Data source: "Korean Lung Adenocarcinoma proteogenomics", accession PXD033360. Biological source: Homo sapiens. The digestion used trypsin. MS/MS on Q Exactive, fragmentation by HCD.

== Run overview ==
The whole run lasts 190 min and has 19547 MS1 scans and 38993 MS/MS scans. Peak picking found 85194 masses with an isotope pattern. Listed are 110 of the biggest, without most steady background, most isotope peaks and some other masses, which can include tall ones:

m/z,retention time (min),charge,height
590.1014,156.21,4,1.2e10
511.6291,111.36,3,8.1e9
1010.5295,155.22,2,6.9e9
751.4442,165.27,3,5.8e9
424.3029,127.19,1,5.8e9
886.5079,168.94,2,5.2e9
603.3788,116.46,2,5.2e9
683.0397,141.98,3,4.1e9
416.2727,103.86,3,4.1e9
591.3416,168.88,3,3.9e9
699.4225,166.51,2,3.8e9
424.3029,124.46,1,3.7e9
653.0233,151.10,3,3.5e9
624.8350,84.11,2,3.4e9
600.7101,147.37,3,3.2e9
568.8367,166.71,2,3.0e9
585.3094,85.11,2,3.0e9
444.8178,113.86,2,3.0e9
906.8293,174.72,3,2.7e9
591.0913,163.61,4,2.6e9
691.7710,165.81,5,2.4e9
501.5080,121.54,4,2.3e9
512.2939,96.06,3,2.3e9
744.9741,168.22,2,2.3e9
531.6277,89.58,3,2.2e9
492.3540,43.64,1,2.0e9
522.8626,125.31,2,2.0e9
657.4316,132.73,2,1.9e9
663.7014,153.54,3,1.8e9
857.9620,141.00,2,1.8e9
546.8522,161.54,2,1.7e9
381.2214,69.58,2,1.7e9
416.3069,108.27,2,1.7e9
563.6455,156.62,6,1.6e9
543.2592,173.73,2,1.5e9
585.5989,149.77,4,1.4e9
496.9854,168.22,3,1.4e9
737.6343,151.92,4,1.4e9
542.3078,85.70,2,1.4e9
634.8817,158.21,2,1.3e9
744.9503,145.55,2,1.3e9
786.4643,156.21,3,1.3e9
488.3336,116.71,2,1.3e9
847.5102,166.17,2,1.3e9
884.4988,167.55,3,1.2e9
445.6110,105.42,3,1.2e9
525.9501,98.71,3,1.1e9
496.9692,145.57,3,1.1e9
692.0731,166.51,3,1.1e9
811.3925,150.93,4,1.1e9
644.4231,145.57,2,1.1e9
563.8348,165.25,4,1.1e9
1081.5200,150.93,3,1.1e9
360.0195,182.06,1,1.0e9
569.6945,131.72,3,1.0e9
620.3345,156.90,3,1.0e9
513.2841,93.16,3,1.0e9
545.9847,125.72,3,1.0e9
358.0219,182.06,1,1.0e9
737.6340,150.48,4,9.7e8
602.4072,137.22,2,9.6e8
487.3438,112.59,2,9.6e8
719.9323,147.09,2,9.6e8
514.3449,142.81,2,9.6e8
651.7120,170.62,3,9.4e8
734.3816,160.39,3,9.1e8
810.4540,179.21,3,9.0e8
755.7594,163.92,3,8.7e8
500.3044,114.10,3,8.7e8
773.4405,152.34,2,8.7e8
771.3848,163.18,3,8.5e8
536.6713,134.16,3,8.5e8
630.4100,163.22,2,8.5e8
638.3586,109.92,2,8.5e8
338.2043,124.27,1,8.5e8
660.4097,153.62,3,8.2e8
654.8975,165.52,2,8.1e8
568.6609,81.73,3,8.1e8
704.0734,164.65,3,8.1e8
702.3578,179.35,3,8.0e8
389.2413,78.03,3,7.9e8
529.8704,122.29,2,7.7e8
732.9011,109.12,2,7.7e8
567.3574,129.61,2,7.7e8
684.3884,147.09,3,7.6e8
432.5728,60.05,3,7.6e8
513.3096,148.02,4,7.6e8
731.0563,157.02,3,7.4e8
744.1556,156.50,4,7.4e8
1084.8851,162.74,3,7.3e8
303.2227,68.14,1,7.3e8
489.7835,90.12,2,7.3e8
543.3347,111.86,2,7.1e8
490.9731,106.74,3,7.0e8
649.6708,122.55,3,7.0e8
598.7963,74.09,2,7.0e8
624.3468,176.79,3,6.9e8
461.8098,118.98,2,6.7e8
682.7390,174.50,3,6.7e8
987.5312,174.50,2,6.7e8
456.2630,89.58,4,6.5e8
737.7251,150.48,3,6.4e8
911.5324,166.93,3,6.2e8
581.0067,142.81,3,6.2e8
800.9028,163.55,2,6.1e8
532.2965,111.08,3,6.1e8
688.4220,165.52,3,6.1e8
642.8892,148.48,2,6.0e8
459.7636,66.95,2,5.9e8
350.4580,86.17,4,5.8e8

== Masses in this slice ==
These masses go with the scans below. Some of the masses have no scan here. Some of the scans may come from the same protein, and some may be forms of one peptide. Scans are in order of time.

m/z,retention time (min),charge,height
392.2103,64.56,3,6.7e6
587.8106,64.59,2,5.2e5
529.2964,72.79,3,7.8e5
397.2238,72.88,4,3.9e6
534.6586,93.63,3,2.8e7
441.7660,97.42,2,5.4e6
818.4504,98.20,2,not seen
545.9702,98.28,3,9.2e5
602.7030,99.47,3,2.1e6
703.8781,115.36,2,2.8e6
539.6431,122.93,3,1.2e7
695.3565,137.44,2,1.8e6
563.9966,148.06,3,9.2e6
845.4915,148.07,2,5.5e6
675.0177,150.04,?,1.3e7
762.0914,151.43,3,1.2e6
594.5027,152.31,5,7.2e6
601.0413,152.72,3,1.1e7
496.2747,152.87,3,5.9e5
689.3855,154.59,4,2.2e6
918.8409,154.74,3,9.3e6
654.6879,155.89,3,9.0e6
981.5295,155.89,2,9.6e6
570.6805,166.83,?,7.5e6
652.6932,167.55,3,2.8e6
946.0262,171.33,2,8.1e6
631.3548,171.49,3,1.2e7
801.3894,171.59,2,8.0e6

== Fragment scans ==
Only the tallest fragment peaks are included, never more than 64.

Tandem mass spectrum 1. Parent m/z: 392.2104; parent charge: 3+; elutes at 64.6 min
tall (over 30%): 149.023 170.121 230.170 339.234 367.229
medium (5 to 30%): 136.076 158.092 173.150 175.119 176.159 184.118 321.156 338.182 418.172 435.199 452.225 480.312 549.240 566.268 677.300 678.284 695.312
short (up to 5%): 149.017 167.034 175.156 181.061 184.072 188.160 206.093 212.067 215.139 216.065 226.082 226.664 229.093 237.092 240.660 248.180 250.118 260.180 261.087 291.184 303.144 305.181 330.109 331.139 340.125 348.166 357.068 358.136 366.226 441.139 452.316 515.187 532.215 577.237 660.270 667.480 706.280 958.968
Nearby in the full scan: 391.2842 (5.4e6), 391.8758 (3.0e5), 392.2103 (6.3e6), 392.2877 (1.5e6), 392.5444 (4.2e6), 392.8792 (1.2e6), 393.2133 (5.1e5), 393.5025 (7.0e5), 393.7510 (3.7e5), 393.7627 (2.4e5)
Peptide matches:
  [TMT6plex]-HLENNYR	near certain, 99%
Source protein: Acyl-CoA:lysophosphatidylglycerol acyltransferase 1 (LPGAT1, Q92604)
Peak labels:
175.119	y1
338.182	y2
452.225	y3
566.268	y4
695.312	y5
367.229	b1
184.118	b1^2+
480.312	b2
240.660	b2^2+
305.181	b3^2+
158.092	y1-NH3
321.156	y2-NH3
435.199	y3-NH3
549.240	y4-NH3
677.300	y5-H2O
678.284	y5-NH3
339.234	a1
452.316	a2
229.093	internal NN
340.125	internal ENN-H2O
358.136	internal ENN
136.076	Y immonium
230.170	cleaved tag

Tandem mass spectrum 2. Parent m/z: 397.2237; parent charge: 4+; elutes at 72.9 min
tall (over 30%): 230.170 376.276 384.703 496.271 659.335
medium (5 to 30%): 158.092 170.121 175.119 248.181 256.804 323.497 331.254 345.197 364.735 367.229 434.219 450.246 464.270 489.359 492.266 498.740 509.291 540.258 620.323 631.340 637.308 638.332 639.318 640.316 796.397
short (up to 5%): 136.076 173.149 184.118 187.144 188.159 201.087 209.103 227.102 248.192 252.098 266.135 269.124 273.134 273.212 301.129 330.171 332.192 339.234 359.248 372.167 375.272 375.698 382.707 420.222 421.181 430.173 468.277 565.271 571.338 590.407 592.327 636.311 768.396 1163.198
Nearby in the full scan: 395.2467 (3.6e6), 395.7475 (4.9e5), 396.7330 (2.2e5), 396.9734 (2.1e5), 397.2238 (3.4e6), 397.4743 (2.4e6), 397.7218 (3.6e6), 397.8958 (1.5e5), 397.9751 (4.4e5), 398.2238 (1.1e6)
Peptide matches:
  [TMT6plex]-HEYHAETIK[TMT6plex]	near certain, 99%
Source protein: Pyruvate kinase PKM (PKM, P14618)
Peak labels:
376.276	y1
489.359	y2
590.407	y3
367.229	b1
184.118	b1^2+
496.271	b2
659.335	b3
330.171	b3^2+
796.397	b4
266.135	b4^3+
434.219	b5^2+
498.740	b6^2+
359.248	y1-NH3
540.258	b7-H2O^2+
339.234	a1
468.277	a2
631.340	a3
768.396	a4
201.087	internal AE
209.103	internal HA
273.134	internal YH-CO
301.129	internal YH
372.167	internal YHA
430.173	internal EYH
136.076	Y immonium
230.170	cleaved tag

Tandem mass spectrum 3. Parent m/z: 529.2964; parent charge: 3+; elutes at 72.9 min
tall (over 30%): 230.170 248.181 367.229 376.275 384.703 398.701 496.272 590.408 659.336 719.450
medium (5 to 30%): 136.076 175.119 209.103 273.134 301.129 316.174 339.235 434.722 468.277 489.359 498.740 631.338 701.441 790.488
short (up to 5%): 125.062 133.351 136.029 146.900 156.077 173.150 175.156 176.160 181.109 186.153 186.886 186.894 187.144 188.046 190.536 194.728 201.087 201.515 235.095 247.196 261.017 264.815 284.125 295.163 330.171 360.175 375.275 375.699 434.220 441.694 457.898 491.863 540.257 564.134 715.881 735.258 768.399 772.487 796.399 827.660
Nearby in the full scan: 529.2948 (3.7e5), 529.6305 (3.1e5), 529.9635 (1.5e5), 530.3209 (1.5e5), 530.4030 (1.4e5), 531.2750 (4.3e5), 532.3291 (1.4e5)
Same neutral mass as scan 2, in a different charge state and at about the same time. The peaks in common include that scan's b3, b3^2+, b4, b5^2+, b6^2+, y1, y2 and y3.
Peptide matches:
  [TMT6plex]-HEYHAETIK[TMT6plex]	near certain, 99%
Source protein: Pyruvate kinase PKM (PKM, P14618)
Peak labels:
376.275	y1
489.359	y2
590.408	y3
719.450	y4
790.488	y5
367.229	b1
496.272	b2
659.336	b3
330.171	b3^2+
796.399	b4
398.701	b4^2+
434.220	b5^2+
498.740	b6^2+
701.441	y4-H2O
540.257	b7-H2O^2+
339.235	a1
468.277	a2
631.338	a3
768.399	a4
181.109	internal HA-CO
201.087	internal AE
209.103	internal HA
273.134	internal YH-CO
301.129	internal YH
136.076	Y immonium
230.170	cleaved tag

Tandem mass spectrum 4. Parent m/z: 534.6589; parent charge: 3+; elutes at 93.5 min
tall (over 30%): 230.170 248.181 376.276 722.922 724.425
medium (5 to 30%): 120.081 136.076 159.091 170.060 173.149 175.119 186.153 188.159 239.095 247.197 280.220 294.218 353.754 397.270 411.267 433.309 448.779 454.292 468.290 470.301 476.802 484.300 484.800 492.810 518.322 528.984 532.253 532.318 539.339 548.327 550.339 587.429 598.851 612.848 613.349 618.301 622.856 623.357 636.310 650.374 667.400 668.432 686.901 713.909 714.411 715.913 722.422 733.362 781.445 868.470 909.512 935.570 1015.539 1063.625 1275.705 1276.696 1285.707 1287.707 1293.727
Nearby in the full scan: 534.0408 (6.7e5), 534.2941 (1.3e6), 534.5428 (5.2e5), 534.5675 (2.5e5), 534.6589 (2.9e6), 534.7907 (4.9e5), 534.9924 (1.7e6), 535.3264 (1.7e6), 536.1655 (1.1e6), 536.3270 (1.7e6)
Peptide matches:
  [TMT6plex]-K[TMT6plex]FSNQYK[TMT6plex]	near certain, 99%
Source protein: Ras-related protein Rab-7a (RAB7A, P51149)
Peak labels:
376.276	y1
539.339	y2
667.400	y3
781.445	y4
868.470	y5
1015.539	y6
587.429	b1
294.218	b1^2+
411.267	b3^2+
935.570	b4
468.290	b4^2+
1063.625	b5
532.318	b5^2+
650.374	y3-NH3
528.984	precursor-NH3^3+
120.081	F immonium
136.076	Y immonium
230.170	cleaved tag

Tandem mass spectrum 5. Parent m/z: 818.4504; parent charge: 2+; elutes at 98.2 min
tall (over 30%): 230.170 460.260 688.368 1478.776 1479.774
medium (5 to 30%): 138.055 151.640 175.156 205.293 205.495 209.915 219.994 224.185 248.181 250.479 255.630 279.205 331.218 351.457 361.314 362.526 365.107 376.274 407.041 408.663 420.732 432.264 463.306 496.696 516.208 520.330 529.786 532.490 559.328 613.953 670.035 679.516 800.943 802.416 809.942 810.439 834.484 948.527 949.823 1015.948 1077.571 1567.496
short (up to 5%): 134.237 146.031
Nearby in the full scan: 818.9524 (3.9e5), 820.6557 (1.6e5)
Peptide matches:
  [TMT6plex]-TEVENGGSLGSK[TMT6plex]	near certain, 99%
Source protein: Pyruvate kinase PKM (PKM, P14618)
Peak labels:
376.274	y1
463.306	y2
520.330	y3
834.484	y7
948.527	y8
1077.571	y9
331.218	b1
460.260	b2
559.328	b3
688.368	b4
802.416	b5
432.264	a2
809.942	precursor-NH3^2+
230.170	cleaved tag

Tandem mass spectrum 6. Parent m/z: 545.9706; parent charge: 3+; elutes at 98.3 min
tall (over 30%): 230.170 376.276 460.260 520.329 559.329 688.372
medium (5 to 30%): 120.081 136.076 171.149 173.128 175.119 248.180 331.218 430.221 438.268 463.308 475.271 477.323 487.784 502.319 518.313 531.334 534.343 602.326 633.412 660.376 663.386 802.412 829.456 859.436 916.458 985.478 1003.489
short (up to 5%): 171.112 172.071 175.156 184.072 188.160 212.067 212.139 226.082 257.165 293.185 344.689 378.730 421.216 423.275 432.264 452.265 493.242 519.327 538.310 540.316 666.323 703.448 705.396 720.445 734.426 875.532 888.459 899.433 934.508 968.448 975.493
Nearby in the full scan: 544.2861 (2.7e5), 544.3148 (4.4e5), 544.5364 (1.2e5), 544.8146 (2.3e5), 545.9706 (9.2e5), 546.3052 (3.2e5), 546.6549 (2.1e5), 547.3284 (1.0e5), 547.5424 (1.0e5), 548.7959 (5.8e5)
The same neutral mass as scan 5, at another charge and at about the same time. Recurring here: that scan's b1, b2, b3, b4, b5, y1, y2 and y3.
Peptide matches:
  [TMT6plex]-TEVENGGSLGSK[TMT6plex]	near certain, 99%
Source protein: Pyruvate kinase PKM (PKM, P14618)
Peak labels:
376.276	y1
463.308	y2
520.329	y3
633.412	y4
720.445	y5
331.218	b1
460.260	b2
559.329	b3
688.372	b4
802.412	b5
859.436	b6
916.458	b7
1003.489	b8
502.319	y3-H2O
899.433	b7-NH3
985.478	b8-H2O
432.264	a2
531.334	a3
660.376	a4
888.459	a7
975.493	a8
171.112	internal LG
172.071	internal NG
230.170	cleaved tag

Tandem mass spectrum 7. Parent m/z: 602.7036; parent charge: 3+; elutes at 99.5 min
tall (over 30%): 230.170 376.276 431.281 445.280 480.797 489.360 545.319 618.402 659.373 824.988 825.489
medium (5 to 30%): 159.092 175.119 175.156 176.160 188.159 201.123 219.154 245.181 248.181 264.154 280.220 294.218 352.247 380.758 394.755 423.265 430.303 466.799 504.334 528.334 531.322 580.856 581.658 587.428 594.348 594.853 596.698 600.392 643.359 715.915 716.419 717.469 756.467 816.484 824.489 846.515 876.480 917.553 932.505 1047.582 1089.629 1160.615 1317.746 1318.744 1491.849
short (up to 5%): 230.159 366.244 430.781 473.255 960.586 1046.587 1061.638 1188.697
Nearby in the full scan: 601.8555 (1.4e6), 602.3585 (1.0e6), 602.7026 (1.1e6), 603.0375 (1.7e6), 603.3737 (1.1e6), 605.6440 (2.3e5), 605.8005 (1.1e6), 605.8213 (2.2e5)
Peptide matches:
  [TMT6plex]-K[TMT6plex]GSGTAEVELK[TMT6plex]	near certain, 99%
Source protein: Pyruvate kinase PKM (PKM, P14618)
Peak labels:
376.276	y1
489.360	y2
245.181	y2^2+
618.402	y3
717.469	y4
846.515	y5
917.553	y6
587.428	b1
294.218	b1^2+
366.244	b3^2+
394.755	b4^2+
445.280	b5^2+
960.586	b6
480.797	b6^2+
1089.629	b7
545.319	b7^2+
1188.697	b8
594.853	b8^2+
1317.746	b9
659.373	b9^2+
715.915	b10^2+
600.392	y3-H2O
1061.638	a7
596.698	precursor-H2O^3+
230.170	cleaved tag
716.419	b10^2+ 13C
1318.744	b9 13C

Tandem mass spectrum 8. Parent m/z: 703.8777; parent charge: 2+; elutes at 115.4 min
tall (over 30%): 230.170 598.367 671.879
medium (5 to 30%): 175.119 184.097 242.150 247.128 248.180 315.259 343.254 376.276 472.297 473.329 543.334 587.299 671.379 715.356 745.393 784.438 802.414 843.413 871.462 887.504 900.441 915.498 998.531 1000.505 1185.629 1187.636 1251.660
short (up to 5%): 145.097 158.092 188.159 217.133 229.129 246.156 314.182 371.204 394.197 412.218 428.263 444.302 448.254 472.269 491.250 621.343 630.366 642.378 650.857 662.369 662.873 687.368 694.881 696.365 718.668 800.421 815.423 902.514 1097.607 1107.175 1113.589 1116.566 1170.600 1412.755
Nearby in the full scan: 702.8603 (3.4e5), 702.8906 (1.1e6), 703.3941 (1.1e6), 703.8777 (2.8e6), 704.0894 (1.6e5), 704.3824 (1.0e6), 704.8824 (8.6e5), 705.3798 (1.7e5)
Peptide matches:
  [TMT6plex]-LEASDGIM[Oxidation]VAR	near certain, 99%
Source protein: Pyruvate kinase PKM (PKM, P14618)
Peak labels:
175.119	y1
246.156	y2
662.369	y6
343.254	b1
472.297	b2
543.334	b3
630.366	b4
745.393	b5
802.414	b6
915.498	b7
158.092	y1-NH3
229.129	y2-NH3
428.263	y4-CH4SO
598.367	y6-CH4SO
800.421	y8-CH4SO
871.462	y9-CH4SO
1000.505	y10-CH4SO
998.531	b8-CH4SO
1097.607	b9-CH4SO
315.259	a1
444.302	a2
887.504	a7
671.879	precursor-CH4SO^2+
230.170	cleaved tag

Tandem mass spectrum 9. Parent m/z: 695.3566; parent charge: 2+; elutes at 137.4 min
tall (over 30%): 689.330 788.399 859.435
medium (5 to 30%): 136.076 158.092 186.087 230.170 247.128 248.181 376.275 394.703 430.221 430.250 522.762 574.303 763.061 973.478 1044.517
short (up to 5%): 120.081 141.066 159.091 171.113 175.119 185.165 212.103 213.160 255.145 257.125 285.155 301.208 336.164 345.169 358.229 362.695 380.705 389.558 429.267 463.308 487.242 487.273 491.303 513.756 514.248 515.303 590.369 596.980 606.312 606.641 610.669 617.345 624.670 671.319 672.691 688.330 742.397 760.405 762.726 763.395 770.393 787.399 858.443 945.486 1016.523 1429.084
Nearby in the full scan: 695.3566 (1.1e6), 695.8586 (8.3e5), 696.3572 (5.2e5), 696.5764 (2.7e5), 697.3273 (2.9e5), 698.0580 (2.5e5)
Peptide matches:
  [TMT6plex]-AEGSDVANAVLD	near certain, 99%
Source protein: Pyruvate kinase PKM (PKM, P14618)
Peak labels:
247.128	y2
301.208	b1
430.250	b2
487.273	b3
574.303	b4
689.330	b5
788.399	b6
859.435	b7
973.478	b8
1044.517	b9
514.248	y5-NH3
671.319	b5-H2O
770.393	b6-H2O
760.405	a6
945.486	a8
1016.523	a9
158.092	internal AN-CO
171.113	internal VA
185.165	internal VL-CO
186.087	internal AN
213.160	internal VL
257.125	internal ANA
285.155	internal VAN
230.170	cleaved tag

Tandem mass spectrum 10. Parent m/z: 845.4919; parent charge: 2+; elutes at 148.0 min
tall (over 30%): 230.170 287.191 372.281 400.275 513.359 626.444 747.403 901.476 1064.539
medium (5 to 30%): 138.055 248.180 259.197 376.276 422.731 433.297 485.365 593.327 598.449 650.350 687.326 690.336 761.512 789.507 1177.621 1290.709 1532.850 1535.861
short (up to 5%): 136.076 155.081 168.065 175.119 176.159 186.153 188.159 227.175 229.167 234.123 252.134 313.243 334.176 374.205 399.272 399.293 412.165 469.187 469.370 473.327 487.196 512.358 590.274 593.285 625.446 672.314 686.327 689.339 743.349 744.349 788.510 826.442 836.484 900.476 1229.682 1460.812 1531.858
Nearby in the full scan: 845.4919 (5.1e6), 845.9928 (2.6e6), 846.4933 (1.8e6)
Peptide matches:
  [TMT6plex]-GILLYGPPGC[Carbamidomethyl]GK[TMT6plex]	near certain, 99%
Source protein: Vesicle-fusing ATPase (NSF, P46459)
Peak labels:
376.276	y1
433.297	y2
593.327	y3
650.350	y4
747.403	y5
422.731	y6^2+
901.476	y7
1064.539	y8
1177.621	y9
1290.709	y10
287.191	b1
400.275	b2
513.359	b3
626.444	b4
789.507	b5
259.197	a1
372.281	a2
485.365	a3
598.449	a4
761.512	a5
836.484	precursor-H2O^2+
155.081	internal GP
227.175	internal IL
252.134	internal GPP
334.176	internal LYG
412.165	internal PPGC[Carbamidomethyl]
469.187	internal PPGC[Carbamidomethyl]G
136.076	Y immonium
230.170	cleaved tag

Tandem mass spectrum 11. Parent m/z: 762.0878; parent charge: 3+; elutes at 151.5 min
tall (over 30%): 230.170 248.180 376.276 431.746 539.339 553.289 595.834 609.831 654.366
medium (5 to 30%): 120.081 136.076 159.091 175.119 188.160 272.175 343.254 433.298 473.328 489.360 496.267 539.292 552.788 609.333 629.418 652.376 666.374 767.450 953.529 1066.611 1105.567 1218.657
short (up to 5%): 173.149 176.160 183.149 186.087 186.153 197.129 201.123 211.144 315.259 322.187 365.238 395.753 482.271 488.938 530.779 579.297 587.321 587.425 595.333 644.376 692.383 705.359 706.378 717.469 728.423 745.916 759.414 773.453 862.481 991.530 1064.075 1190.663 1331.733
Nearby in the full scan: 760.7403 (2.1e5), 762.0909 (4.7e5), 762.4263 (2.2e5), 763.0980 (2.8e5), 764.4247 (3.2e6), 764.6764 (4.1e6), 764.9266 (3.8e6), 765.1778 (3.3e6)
Peptide matches:
  [TMT6plex]-K[TMT6plex]C[Carbamidomethyl]DENILWLDYK[TMT6plex]	very likely, 90%
Source protein: Pyruvate kinase PKM (PKM, P14618)
Peak labels:
376.276	y1
539.339	y2
654.366	y3
767.450	y4
953.529	y5
1066.611	y6
587.425	b1
862.481	b3
431.746	b3^2+
991.530	b4
496.267	b4^2+
1105.567	b5
553.289	b5^2+
1218.657	b6
609.831	b6^2+
1331.733	b7
666.374	b7^2+
759.414	b8^2+
1190.663	a6
136.076	Y immonium
159.091	W immonium
230.170	cleaved tag

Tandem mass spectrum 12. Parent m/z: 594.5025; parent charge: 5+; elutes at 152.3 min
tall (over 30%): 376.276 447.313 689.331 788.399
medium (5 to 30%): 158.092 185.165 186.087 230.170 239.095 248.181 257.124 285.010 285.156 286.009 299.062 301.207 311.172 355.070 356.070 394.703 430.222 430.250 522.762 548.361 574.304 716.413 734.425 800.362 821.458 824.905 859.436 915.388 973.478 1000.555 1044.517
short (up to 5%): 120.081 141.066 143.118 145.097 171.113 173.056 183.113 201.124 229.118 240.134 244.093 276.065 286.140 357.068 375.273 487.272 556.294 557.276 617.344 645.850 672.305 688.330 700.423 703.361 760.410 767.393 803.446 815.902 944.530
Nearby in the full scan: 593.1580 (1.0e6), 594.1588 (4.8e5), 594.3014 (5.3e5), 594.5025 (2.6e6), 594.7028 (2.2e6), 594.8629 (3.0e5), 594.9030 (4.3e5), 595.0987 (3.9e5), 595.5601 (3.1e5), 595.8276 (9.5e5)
Compared with scan 9, the neutral mass is about 1578.78 Da heavier. The peaks in common include that scan's b2, b3, b4, b5, b6, b7, b8 and b9.
Peptide matches:
  [TMT6plex]-AEGSDVANAVLDGADC[Carbamidomethyl]IM[Oxidation]LSGETAK[TMT6plex]	very likely, 90%
Source protein: Pyruvate kinase PKM (PKM, P14618)
Peak labels:
376.276	y1
447.313	y2
548.361	y3
734.425	y5
821.458	y6
301.207	b1
430.250	b2
487.272	b3
574.304	b4
689.331	b5
788.399	b6
859.436	b7
973.478	b8
1044.517	b9
716.413	y5-H2O
803.446	y6-H2O
556.294	b4-H2O
760.410	a6
143.118	internal VA-CO
158.092	internal AN-CO
171.113	internal VA
173.056	internal DG
183.113	internal LS-H2O
186.087	internal AN
201.124	internal LS
229.118	internal LD
244.093	internal DGA
257.124	internal ANA
276.065	internal DC[Carbamidomethyl]
285.156	internal VAN
286.140	internal DVA
230.170	cleaved tag

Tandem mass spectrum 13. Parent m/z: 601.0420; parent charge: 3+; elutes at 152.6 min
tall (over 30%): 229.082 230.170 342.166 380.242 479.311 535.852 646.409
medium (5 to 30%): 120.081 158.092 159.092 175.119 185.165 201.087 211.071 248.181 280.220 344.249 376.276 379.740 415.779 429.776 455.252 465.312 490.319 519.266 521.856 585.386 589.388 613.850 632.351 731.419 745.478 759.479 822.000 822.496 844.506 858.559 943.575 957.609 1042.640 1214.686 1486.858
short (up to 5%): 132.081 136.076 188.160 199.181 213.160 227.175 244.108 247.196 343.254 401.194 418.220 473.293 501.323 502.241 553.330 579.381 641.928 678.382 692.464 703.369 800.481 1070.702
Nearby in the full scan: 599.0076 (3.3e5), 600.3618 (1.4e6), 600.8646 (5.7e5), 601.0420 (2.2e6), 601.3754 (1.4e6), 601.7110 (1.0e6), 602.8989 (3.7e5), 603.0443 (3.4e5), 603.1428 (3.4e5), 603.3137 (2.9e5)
Peptide matches:
  [TMT6plex]-K[TMT6plex]GDVVIVLTGWR	near certain, 99%
Source protein: Pyruvate kinase PKM (PKM, P14618)
Peak labels:
175.119	y1
418.220	y3
519.266	y4
632.351	y5
731.419	y6
844.506	y7
943.575	y8
1042.640	y9
1214.686	y11
759.479	b3
380.242	b3^2+
429.776	b4^2+
957.609	b5
479.311	b5^2+
1070.702	b6
535.852	b6^2+
585.386	b7^2+
641.928	b8^2+
158.092	y1-NH3
401.194	y3-NH3
502.241	y4-NH3
185.165	internal VI-CO
213.160	internal VI
244.108	internal GW
159.092	W immonium
230.170	cleaved tag

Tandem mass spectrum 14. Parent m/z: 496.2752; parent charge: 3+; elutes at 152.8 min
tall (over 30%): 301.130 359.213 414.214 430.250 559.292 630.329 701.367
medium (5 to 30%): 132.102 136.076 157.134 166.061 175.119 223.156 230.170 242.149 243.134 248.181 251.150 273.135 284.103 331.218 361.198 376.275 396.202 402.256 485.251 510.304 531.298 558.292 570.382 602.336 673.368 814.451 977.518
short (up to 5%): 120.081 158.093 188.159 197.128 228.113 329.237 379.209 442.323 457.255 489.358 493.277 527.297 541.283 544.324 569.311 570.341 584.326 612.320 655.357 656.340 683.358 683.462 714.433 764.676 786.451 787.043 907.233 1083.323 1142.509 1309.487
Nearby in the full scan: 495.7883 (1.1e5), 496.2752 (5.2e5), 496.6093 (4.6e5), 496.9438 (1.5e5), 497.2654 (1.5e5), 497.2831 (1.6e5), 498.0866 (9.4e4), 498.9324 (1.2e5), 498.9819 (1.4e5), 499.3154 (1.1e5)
Peptide matches:
  [TMT6plex]-EAEAAIYHLQL	near certain, 99%
Source protein: Pyruvate kinase PKM (PKM, P14618)
Peak labels:
132.102	y1
510.304	y4
673.368	y5
786.451	y6
359.213	b1
430.250	b2
559.292	b3
630.329	b4
701.367	b5
814.451	b6
977.518	b7
242.149	y2-H2O
243.134	y2-NH3
493.277	y4-NH3
656.340	y5-NH3
541.283	b3-H2O
612.320	b4-H2O
683.358	b5-H2O
331.218	a1
402.256	a2
531.298	a3
602.336	a4
223.156	internal HL-CO
251.150	internal HL
273.135	internal YH-CO
301.130	internal YH
379.209	internal HLQ
414.214	internal IYH
485.251	internal AIYH
527.297	internal IYHL
136.076	Y immonium
230.170	cleaved tag

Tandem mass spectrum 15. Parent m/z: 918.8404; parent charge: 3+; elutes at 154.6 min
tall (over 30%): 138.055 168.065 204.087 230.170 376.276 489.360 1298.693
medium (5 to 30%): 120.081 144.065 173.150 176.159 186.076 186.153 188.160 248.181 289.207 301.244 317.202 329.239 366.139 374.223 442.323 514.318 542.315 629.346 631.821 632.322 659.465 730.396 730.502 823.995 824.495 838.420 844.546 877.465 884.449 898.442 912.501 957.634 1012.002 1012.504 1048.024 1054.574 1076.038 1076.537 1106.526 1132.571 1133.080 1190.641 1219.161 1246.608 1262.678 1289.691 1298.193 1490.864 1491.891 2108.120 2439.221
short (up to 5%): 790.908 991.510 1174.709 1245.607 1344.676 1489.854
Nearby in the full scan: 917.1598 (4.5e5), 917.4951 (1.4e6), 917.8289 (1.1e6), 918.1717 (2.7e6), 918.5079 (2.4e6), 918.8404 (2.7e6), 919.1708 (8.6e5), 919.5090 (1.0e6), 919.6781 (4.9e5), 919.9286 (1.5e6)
Peptide matches:
  [TMT6plex]-SGPASTFNDRVFASELNAGIIK[TMT6plex] with an M+2 precursor	near certain, 99%
Source protein: Leucine--tRNA ligase, cytoplasmic (LARS1, Q9P2J5)
Peak labels:
376.276	y1
489.360	y2
659.465	y4
730.502	y5
844.546	y6
957.634	y7
1490.864	y12
823.995	y13^2+
317.202	b1
374.223	b2
542.315	b4
629.346	b5
730.396	b6
877.465	b7
991.510	b8
1106.526	b9
631.821	b10^2+
898.442	b15^2+
1012.002	b17^2+
1076.038	b19^2+
1132.571	b20^2+
1245.607	b10-NH3
1344.676	b11-NH3
289.207	a1
514.318	a4
912.501	precursor-NH3^3+
120.081	F immonium
230.170	cleaved tag
632.322	b10^2+ 13C
824.495	y13^2+ 13C
1012.504	b17^2+ 13C
1076.537	b19^2+ 13C
1133.080	b20^2+ 13C
1246.608	b10-NH3 13C

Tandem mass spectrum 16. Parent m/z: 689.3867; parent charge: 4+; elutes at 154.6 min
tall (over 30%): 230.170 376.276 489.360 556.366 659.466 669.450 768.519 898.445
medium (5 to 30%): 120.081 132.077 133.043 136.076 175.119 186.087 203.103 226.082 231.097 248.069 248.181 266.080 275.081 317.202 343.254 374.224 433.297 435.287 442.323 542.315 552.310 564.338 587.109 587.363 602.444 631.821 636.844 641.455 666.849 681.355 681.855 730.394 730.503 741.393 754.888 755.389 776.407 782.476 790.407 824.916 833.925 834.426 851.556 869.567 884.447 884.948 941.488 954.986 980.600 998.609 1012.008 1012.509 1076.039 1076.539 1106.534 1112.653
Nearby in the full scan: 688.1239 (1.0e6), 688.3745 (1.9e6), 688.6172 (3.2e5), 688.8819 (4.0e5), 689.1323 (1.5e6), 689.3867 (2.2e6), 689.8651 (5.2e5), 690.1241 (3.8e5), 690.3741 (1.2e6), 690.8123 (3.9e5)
Peptide matches:
  [TMT6plex]-SGPASTFNDRVFASELNAGIIK[TMT6plex] with an M+2 precursor	very likely, 90%
Source protein: Leucine--tRNA ligase, cytoplasmic (LARS1, Q9P2J5)
Peak labels:
376.276	y1
489.360	y2
602.444	y3
659.466	y4
730.503	y5
317.202	b1
374.224	b2
542.315	b4
730.394	b6
1106.534	b9
631.821	b10^2+
681.355	b11^2+
754.888	b12^2+
790.407	b13^2+
833.925	b14^2+
898.445	b15^2+
954.986	b16^2+
1012.008	b17^2+
1076.039	b19^2+
641.455	y4-H2O
824.916	b14-H2O^2+
186.087	internal NA
120.081	F immonium
230.170	cleaved tag
681.855	b11^2+ 13C
755.389	b12^2+ 13C
834.426	b14^2+ 13C
1012.509	b17^2+ 13C
1076.539	b19^2+ 13C

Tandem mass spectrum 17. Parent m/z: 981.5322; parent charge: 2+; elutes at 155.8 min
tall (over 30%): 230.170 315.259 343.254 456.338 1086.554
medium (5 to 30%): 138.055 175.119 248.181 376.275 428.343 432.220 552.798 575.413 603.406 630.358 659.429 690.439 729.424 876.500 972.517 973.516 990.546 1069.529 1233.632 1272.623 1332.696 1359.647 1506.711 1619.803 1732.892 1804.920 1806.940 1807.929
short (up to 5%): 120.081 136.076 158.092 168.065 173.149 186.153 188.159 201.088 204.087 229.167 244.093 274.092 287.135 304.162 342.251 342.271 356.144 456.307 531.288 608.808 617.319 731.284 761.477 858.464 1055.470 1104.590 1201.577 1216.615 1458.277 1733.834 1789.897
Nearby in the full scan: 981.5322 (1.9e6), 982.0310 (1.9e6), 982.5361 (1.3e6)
Peptide matches:
  [TMT6plex]-LLFSADNNEVVVGAER	near certain, 99%
Source protein: Delta-sarcoglycan (SGCD, Q92629)
Peak labels:
175.119	y1
304.162	y2
432.220	y4
531.288	y5
630.358	y6
729.424	y7
858.464	y8
972.517	y9
1086.554	y10
1201.577	y11
1272.623	y12
1359.647	y13
1506.711	y14
1619.803	y15
343.254	b1
456.338	b2
603.406	b3
690.439	b4
761.477	b5
876.500	b6
990.546	b7
1104.590	b8
1233.632	b9
1332.696	b10
158.092	y1-NH3
287.135	y2-NH3
1069.529	y10-NH3
973.516	b7-NH3
1216.615	b9-NH3
315.259	a1
428.343	a2
575.413	a3
201.088	internal AE
244.093	internal NE
120.081	F immonium
230.170	cleaved tag

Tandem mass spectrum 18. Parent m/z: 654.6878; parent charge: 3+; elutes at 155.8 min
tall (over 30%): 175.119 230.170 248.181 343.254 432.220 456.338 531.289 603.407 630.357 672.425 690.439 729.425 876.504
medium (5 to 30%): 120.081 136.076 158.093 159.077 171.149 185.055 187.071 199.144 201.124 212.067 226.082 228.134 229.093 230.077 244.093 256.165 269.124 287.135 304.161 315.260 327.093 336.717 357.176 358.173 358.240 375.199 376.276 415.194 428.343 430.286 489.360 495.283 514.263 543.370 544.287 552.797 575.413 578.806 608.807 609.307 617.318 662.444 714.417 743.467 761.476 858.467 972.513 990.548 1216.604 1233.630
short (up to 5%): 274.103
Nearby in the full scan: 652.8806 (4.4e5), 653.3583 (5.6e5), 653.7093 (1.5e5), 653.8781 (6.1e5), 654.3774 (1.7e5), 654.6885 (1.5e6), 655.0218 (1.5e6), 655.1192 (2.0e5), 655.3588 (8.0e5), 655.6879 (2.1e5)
Same neutral mass as scan 17, in a different charge state and at about the same time. Recurring here: that scan's y1, y2, y4, y5, y6, y7, y8 and y9.
Peptide matches:
  [TMT6plex]-LLFSADNNEVVVGAER	near certain, 99%
Source protein: Delta-sarcoglycan (SGCD, Q92629)
Peak labels:
175.119	y1
304.161	y2
375.199	y3
432.220	y4
531.289	y5
630.357	y6
729.425	y7
858.467	y8
972.513	y9
343.254	b1
456.338	b2
603.407	b3
690.439	b4
761.476	b5
876.504	b6
990.548	b7
1233.630	b9
158.093	y1-NH3
287.135	y2-NH3
358.173	y3-NH3
415.194	y4-NH3
514.263	y5-NH3
672.425	b4-H2O
743.467	b5-H2O
1216.604	b9-NH3
315.260	a1
428.343	a2
575.413	a3
662.444	a4
159.077	internal SA
171.149	internal VV-CO
187.071	internal AD
199.144	internal VV
226.082	internal NE-H2O
228.134	internal VGA
229.093	internal NN
230.077	internal DN
244.093	internal NE
256.165	internal VVG
274.103	internal SAD
357.176	internal VGAE
120.081	F immonium
230.170	cleaved tag

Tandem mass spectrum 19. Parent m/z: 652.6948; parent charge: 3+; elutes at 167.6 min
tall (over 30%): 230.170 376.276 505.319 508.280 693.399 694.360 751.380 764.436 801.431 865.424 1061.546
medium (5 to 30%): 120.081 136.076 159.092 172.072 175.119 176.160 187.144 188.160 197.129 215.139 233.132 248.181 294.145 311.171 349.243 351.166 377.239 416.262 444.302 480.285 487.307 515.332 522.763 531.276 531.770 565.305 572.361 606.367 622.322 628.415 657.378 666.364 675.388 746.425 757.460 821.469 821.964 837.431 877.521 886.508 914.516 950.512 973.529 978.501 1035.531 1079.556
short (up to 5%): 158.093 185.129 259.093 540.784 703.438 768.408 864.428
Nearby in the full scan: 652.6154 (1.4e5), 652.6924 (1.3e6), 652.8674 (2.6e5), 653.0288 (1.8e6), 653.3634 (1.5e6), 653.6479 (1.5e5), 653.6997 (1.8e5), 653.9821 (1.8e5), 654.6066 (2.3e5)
Peptide matches:
  [TMT6plex]-FMWGNLTLASTEK[TMT6plex]	near certain, 99%
Source protein: Next to BRCA1 gene 1 protein (NBR1, Q14596)
Peak labels:
376.276	y1
505.319	y2
606.367	y3
693.399	y4
764.436	y5
877.521	y6
377.239	b1
508.280	b2
694.360	b3
751.380	b4
865.424	b5
978.501	b6
1079.556	b7
487.307	y2-H2O
675.388	y4-H2O
746.425	y5-H2O
1061.546	b7-H2O
349.243	a1
480.285	a2
666.364	a3
837.431	a5
950.512	a6
172.072	internal GN
185.129	internal LA
187.144	internal LT-CO
197.129	internal LT-H2O
215.139	internal LT
120.081	F immonium
159.092	W immonium
230.170	cleaved tag

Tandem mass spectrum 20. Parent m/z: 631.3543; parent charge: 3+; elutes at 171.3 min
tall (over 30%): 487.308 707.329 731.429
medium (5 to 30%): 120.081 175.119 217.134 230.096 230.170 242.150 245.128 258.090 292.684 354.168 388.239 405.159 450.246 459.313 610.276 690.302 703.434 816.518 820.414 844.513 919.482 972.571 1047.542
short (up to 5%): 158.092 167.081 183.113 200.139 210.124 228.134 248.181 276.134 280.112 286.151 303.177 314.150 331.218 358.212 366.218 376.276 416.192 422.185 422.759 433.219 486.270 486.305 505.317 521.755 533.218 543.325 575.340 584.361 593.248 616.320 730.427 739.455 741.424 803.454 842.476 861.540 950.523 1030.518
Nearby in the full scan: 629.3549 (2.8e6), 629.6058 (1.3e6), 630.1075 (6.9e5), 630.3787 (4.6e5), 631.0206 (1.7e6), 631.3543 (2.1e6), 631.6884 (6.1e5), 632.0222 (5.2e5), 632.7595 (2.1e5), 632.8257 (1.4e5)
Peptide matches:
  [TMT6plex]-TGVPFLQVIPC[Carbamidomethyl]FQR with an M+1 precursor	near certain, 99%
Source protein: WD repeat-containing protein 11 (WDR11, Q9BZH6)
Peak labels:
175.119	y1
303.177	y2
450.246	y3
610.276	y4
707.329	y5
354.168	y5^2+
820.414	y6
919.482	y7
1047.542	y8
331.218	b1
388.239	b2
487.308	b3
584.361	b4
731.429	b5
844.513	b6
972.571	b7
158.092	y1-NH3
286.151	y2-NH3
433.219	y3-NH3
593.248	y4-NH3
690.302	y5-NH3
1030.518	y8-NH3
459.313	a3
703.434	a5
816.518	a6
200.139	internal QV-CO
217.134	internal PF-CO
228.134	internal QV
230.096	internal PC[Carbamidomethyl]-CO
242.150	internal LQ
245.128	internal PF
258.090	internal PC[Carbamidomethyl]
276.134	internal FQ
358.212	internal PFL
405.159	internal PC[Carbamidomethyl]F
486.270	internal PFLQ
533.218	internal PC[Carbamidomethyl]FQ
120.081	F immonium
230.170	cleaved tag

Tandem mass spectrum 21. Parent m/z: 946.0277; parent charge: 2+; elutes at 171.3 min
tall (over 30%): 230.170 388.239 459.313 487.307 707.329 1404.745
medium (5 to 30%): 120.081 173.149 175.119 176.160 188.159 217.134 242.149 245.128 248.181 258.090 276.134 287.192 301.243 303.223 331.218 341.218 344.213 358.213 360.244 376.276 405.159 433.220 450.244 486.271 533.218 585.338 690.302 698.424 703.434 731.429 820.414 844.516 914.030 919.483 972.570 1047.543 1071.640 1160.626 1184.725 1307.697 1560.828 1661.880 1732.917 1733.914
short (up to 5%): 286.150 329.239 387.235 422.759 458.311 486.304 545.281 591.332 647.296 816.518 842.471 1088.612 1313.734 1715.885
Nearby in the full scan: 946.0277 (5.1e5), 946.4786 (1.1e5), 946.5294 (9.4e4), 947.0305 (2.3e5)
Peptide matches:
  [TMT6plex]-TGVPFLQVIPC[Carbamidomethyl]FQR	near certain, 99%
Source protein: WD repeat-containing protein 11 (WDR11, Q9BZH6)
Peak labels:
175.119	y1
450.244	y3
707.329	y5
820.414	y6
919.483	y7
1047.543	y8
1160.626	y9
1307.697	y10
1404.745	y11
1560.828	y13
331.218	b1
388.239	b2
487.307	b3
731.429	b5
844.516	b6
972.570	b7
1071.640	b8
1184.725	b9
286.150	y2-NH3
433.220	y3-NH3
690.302	y5-NH3
303.223	a1
360.244	a2
459.313	a3
703.434	a5
816.518	a6
217.134	internal PF-CO
242.149	internal LQ
245.128	internal PF
258.090	internal PC[Carbamidomethyl]
276.134	internal FQ
341.218	internal LQV
358.213	internal PFL
405.159	internal PC[Carbamidomethyl]F
486.271	internal PFLQ
533.218	internal PC[Carbamidomethyl]FQ
585.338	internal PFLQV
698.424	internal PFLQVI
120.081	F immonium
230.170	cleaved tag

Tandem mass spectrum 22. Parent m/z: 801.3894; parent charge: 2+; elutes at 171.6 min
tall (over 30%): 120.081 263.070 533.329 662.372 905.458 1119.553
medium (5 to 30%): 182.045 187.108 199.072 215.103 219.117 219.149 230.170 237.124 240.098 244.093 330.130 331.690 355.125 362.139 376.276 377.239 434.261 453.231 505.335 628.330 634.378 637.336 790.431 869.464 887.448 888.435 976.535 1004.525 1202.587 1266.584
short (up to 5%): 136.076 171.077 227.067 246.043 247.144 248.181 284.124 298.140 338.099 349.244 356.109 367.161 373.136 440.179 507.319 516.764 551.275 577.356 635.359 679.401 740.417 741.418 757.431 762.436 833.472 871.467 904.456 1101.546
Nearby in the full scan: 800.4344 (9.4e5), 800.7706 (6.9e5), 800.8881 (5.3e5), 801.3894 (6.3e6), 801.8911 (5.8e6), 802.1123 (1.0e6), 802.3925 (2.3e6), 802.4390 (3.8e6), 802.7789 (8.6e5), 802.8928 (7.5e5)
Peptide matches:
  [TMT6plex]-FGVEQDVDM[Oxidation]VFA	near certain, 99%
Source protein: Pyruvate kinase PKM (PKM, P14618)
Peak labels:
237.124	y2
377.239	b1
434.261	b2
533.329	b3
662.372	b4
790.431	b5
905.458	b6
1004.525	b7
1119.553	b8
1266.584	b9
887.448	b6-H2O
888.435	b6-NH3
1101.546	b8-H2O
1202.587	b9-CH4SO
349.244	a1
505.335	a3
634.378	a4
762.436	a5
976.535	a7
187.108	internal DV-CO
215.103	internal DV
219.149	internal VF-CO
244.093	internal QD
247.144	internal VF
263.070	internal DM[Oxidation]
330.130	internal DVD
355.125	internal EQD-H2O
362.139	internal VDM[Oxidation]
373.136	internal EQD
120.081	F immonium
230.170	cleaved tag

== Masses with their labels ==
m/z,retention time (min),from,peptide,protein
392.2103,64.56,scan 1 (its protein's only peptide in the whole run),[TMT6plex]-HLENNYR,LPGAT1 (rests on one peptide)
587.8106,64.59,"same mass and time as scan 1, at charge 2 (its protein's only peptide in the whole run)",[TMT6plex]-HLENNYR,LPGAT1 (rests on one peptide)
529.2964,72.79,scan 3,[TMT6plex]-HEYHAETIK[TMT6plex],PKM
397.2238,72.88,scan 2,[TMT6plex]-HEYHAETIK[TMT6plex],PKM
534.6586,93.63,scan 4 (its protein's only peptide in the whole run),[TMT6plex]-K[TMT6plex]FSNQYK[TMT6plex],RAB7A (rests on one peptide)
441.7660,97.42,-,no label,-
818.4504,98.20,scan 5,[TMT6plex]-TEVENGGSLGSK[TMT6plex],PKM
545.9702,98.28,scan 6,[TMT6plex]-TEVENGGSLGSK[TMT6plex],PKM
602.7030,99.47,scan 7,[TMT6plex]-K[TMT6plex]GSGTAEVELK[TMT6plex],PKM
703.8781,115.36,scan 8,[TMT6plex]-LEASDGIM[Oxidation]VAR,PKM
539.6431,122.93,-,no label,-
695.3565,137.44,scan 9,[TMT6plex]-AEGSDVANAVLD,PKM
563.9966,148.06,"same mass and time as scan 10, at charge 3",[TMT6plex]-GILLYGPPGC[Carbamidomethyl]GK[TMT6plex],NSF
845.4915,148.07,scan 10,[TMT6plex]-GILLYGPPGC[Carbamidomethyl]GK[TMT6plex],NSF
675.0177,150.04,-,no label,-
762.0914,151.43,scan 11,[TMT6plex]-K[TMT6plex]C[Carbamidomethyl]DENILWLDYK[TMT6plex],PKM
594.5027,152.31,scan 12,[TMT6plex]-AEGSDVANAVLDGADC[Carbamidomethyl]IM[Oxidation]LSGETAK[TMT6plex],PKM
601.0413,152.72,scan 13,[TMT6plex]-K[TMT6plex]GDVVIVLTGWR,PKM
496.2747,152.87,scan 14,[TMT6plex]-EAEAAIYHLQL,PKM
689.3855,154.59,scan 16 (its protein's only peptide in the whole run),[TMT6plex]-SGPASTFNDRVFASELNAGIIK[TMT6plex] with an M+2 precursor,LARS1 (rests on one peptide)
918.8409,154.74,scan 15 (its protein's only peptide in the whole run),[TMT6plex]-SGPASTFNDRVFASELNAGIIK[TMT6plex] with an M+2 precursor,LARS1 (rests on one peptide)
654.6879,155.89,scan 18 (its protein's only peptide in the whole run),[TMT6plex]-LLFSADNNEVVVGAER,SGCD (rests on one peptide)
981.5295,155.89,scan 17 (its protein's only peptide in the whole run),[TMT6plex]-LLFSADNNEVVVGAER,SGCD (rests on one peptide)
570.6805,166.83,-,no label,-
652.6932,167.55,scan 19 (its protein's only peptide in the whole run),[TMT6plex]-FMWGNLTLASTEK[TMT6plex],NBR1 (rests on one peptide)
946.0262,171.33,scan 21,[TMT6plex]-TGVPFLQVIPC[Carbamidomethyl]FQR,WDR11
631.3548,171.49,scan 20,[TMT6plex]-TGVPFLQVIPC[Carbamidomethyl]FQR with an M+1 precursor,WDR11
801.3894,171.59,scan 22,[TMT6plex]-FGVEQDVDM[Oxidation]VFA,PKM

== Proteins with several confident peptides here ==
- Scans 2, 3, 5, 6, 7, 8, 9, 11, 12, 13, 14 and 22: 10 peptides of Pyruvate kinase PKM (PKM, P14618). These scans cover residues 81-89, 125-135, 151-162, 195-206, 231-242, 284-294, 343-367, 384-394 and 505-516 of its 531 residues.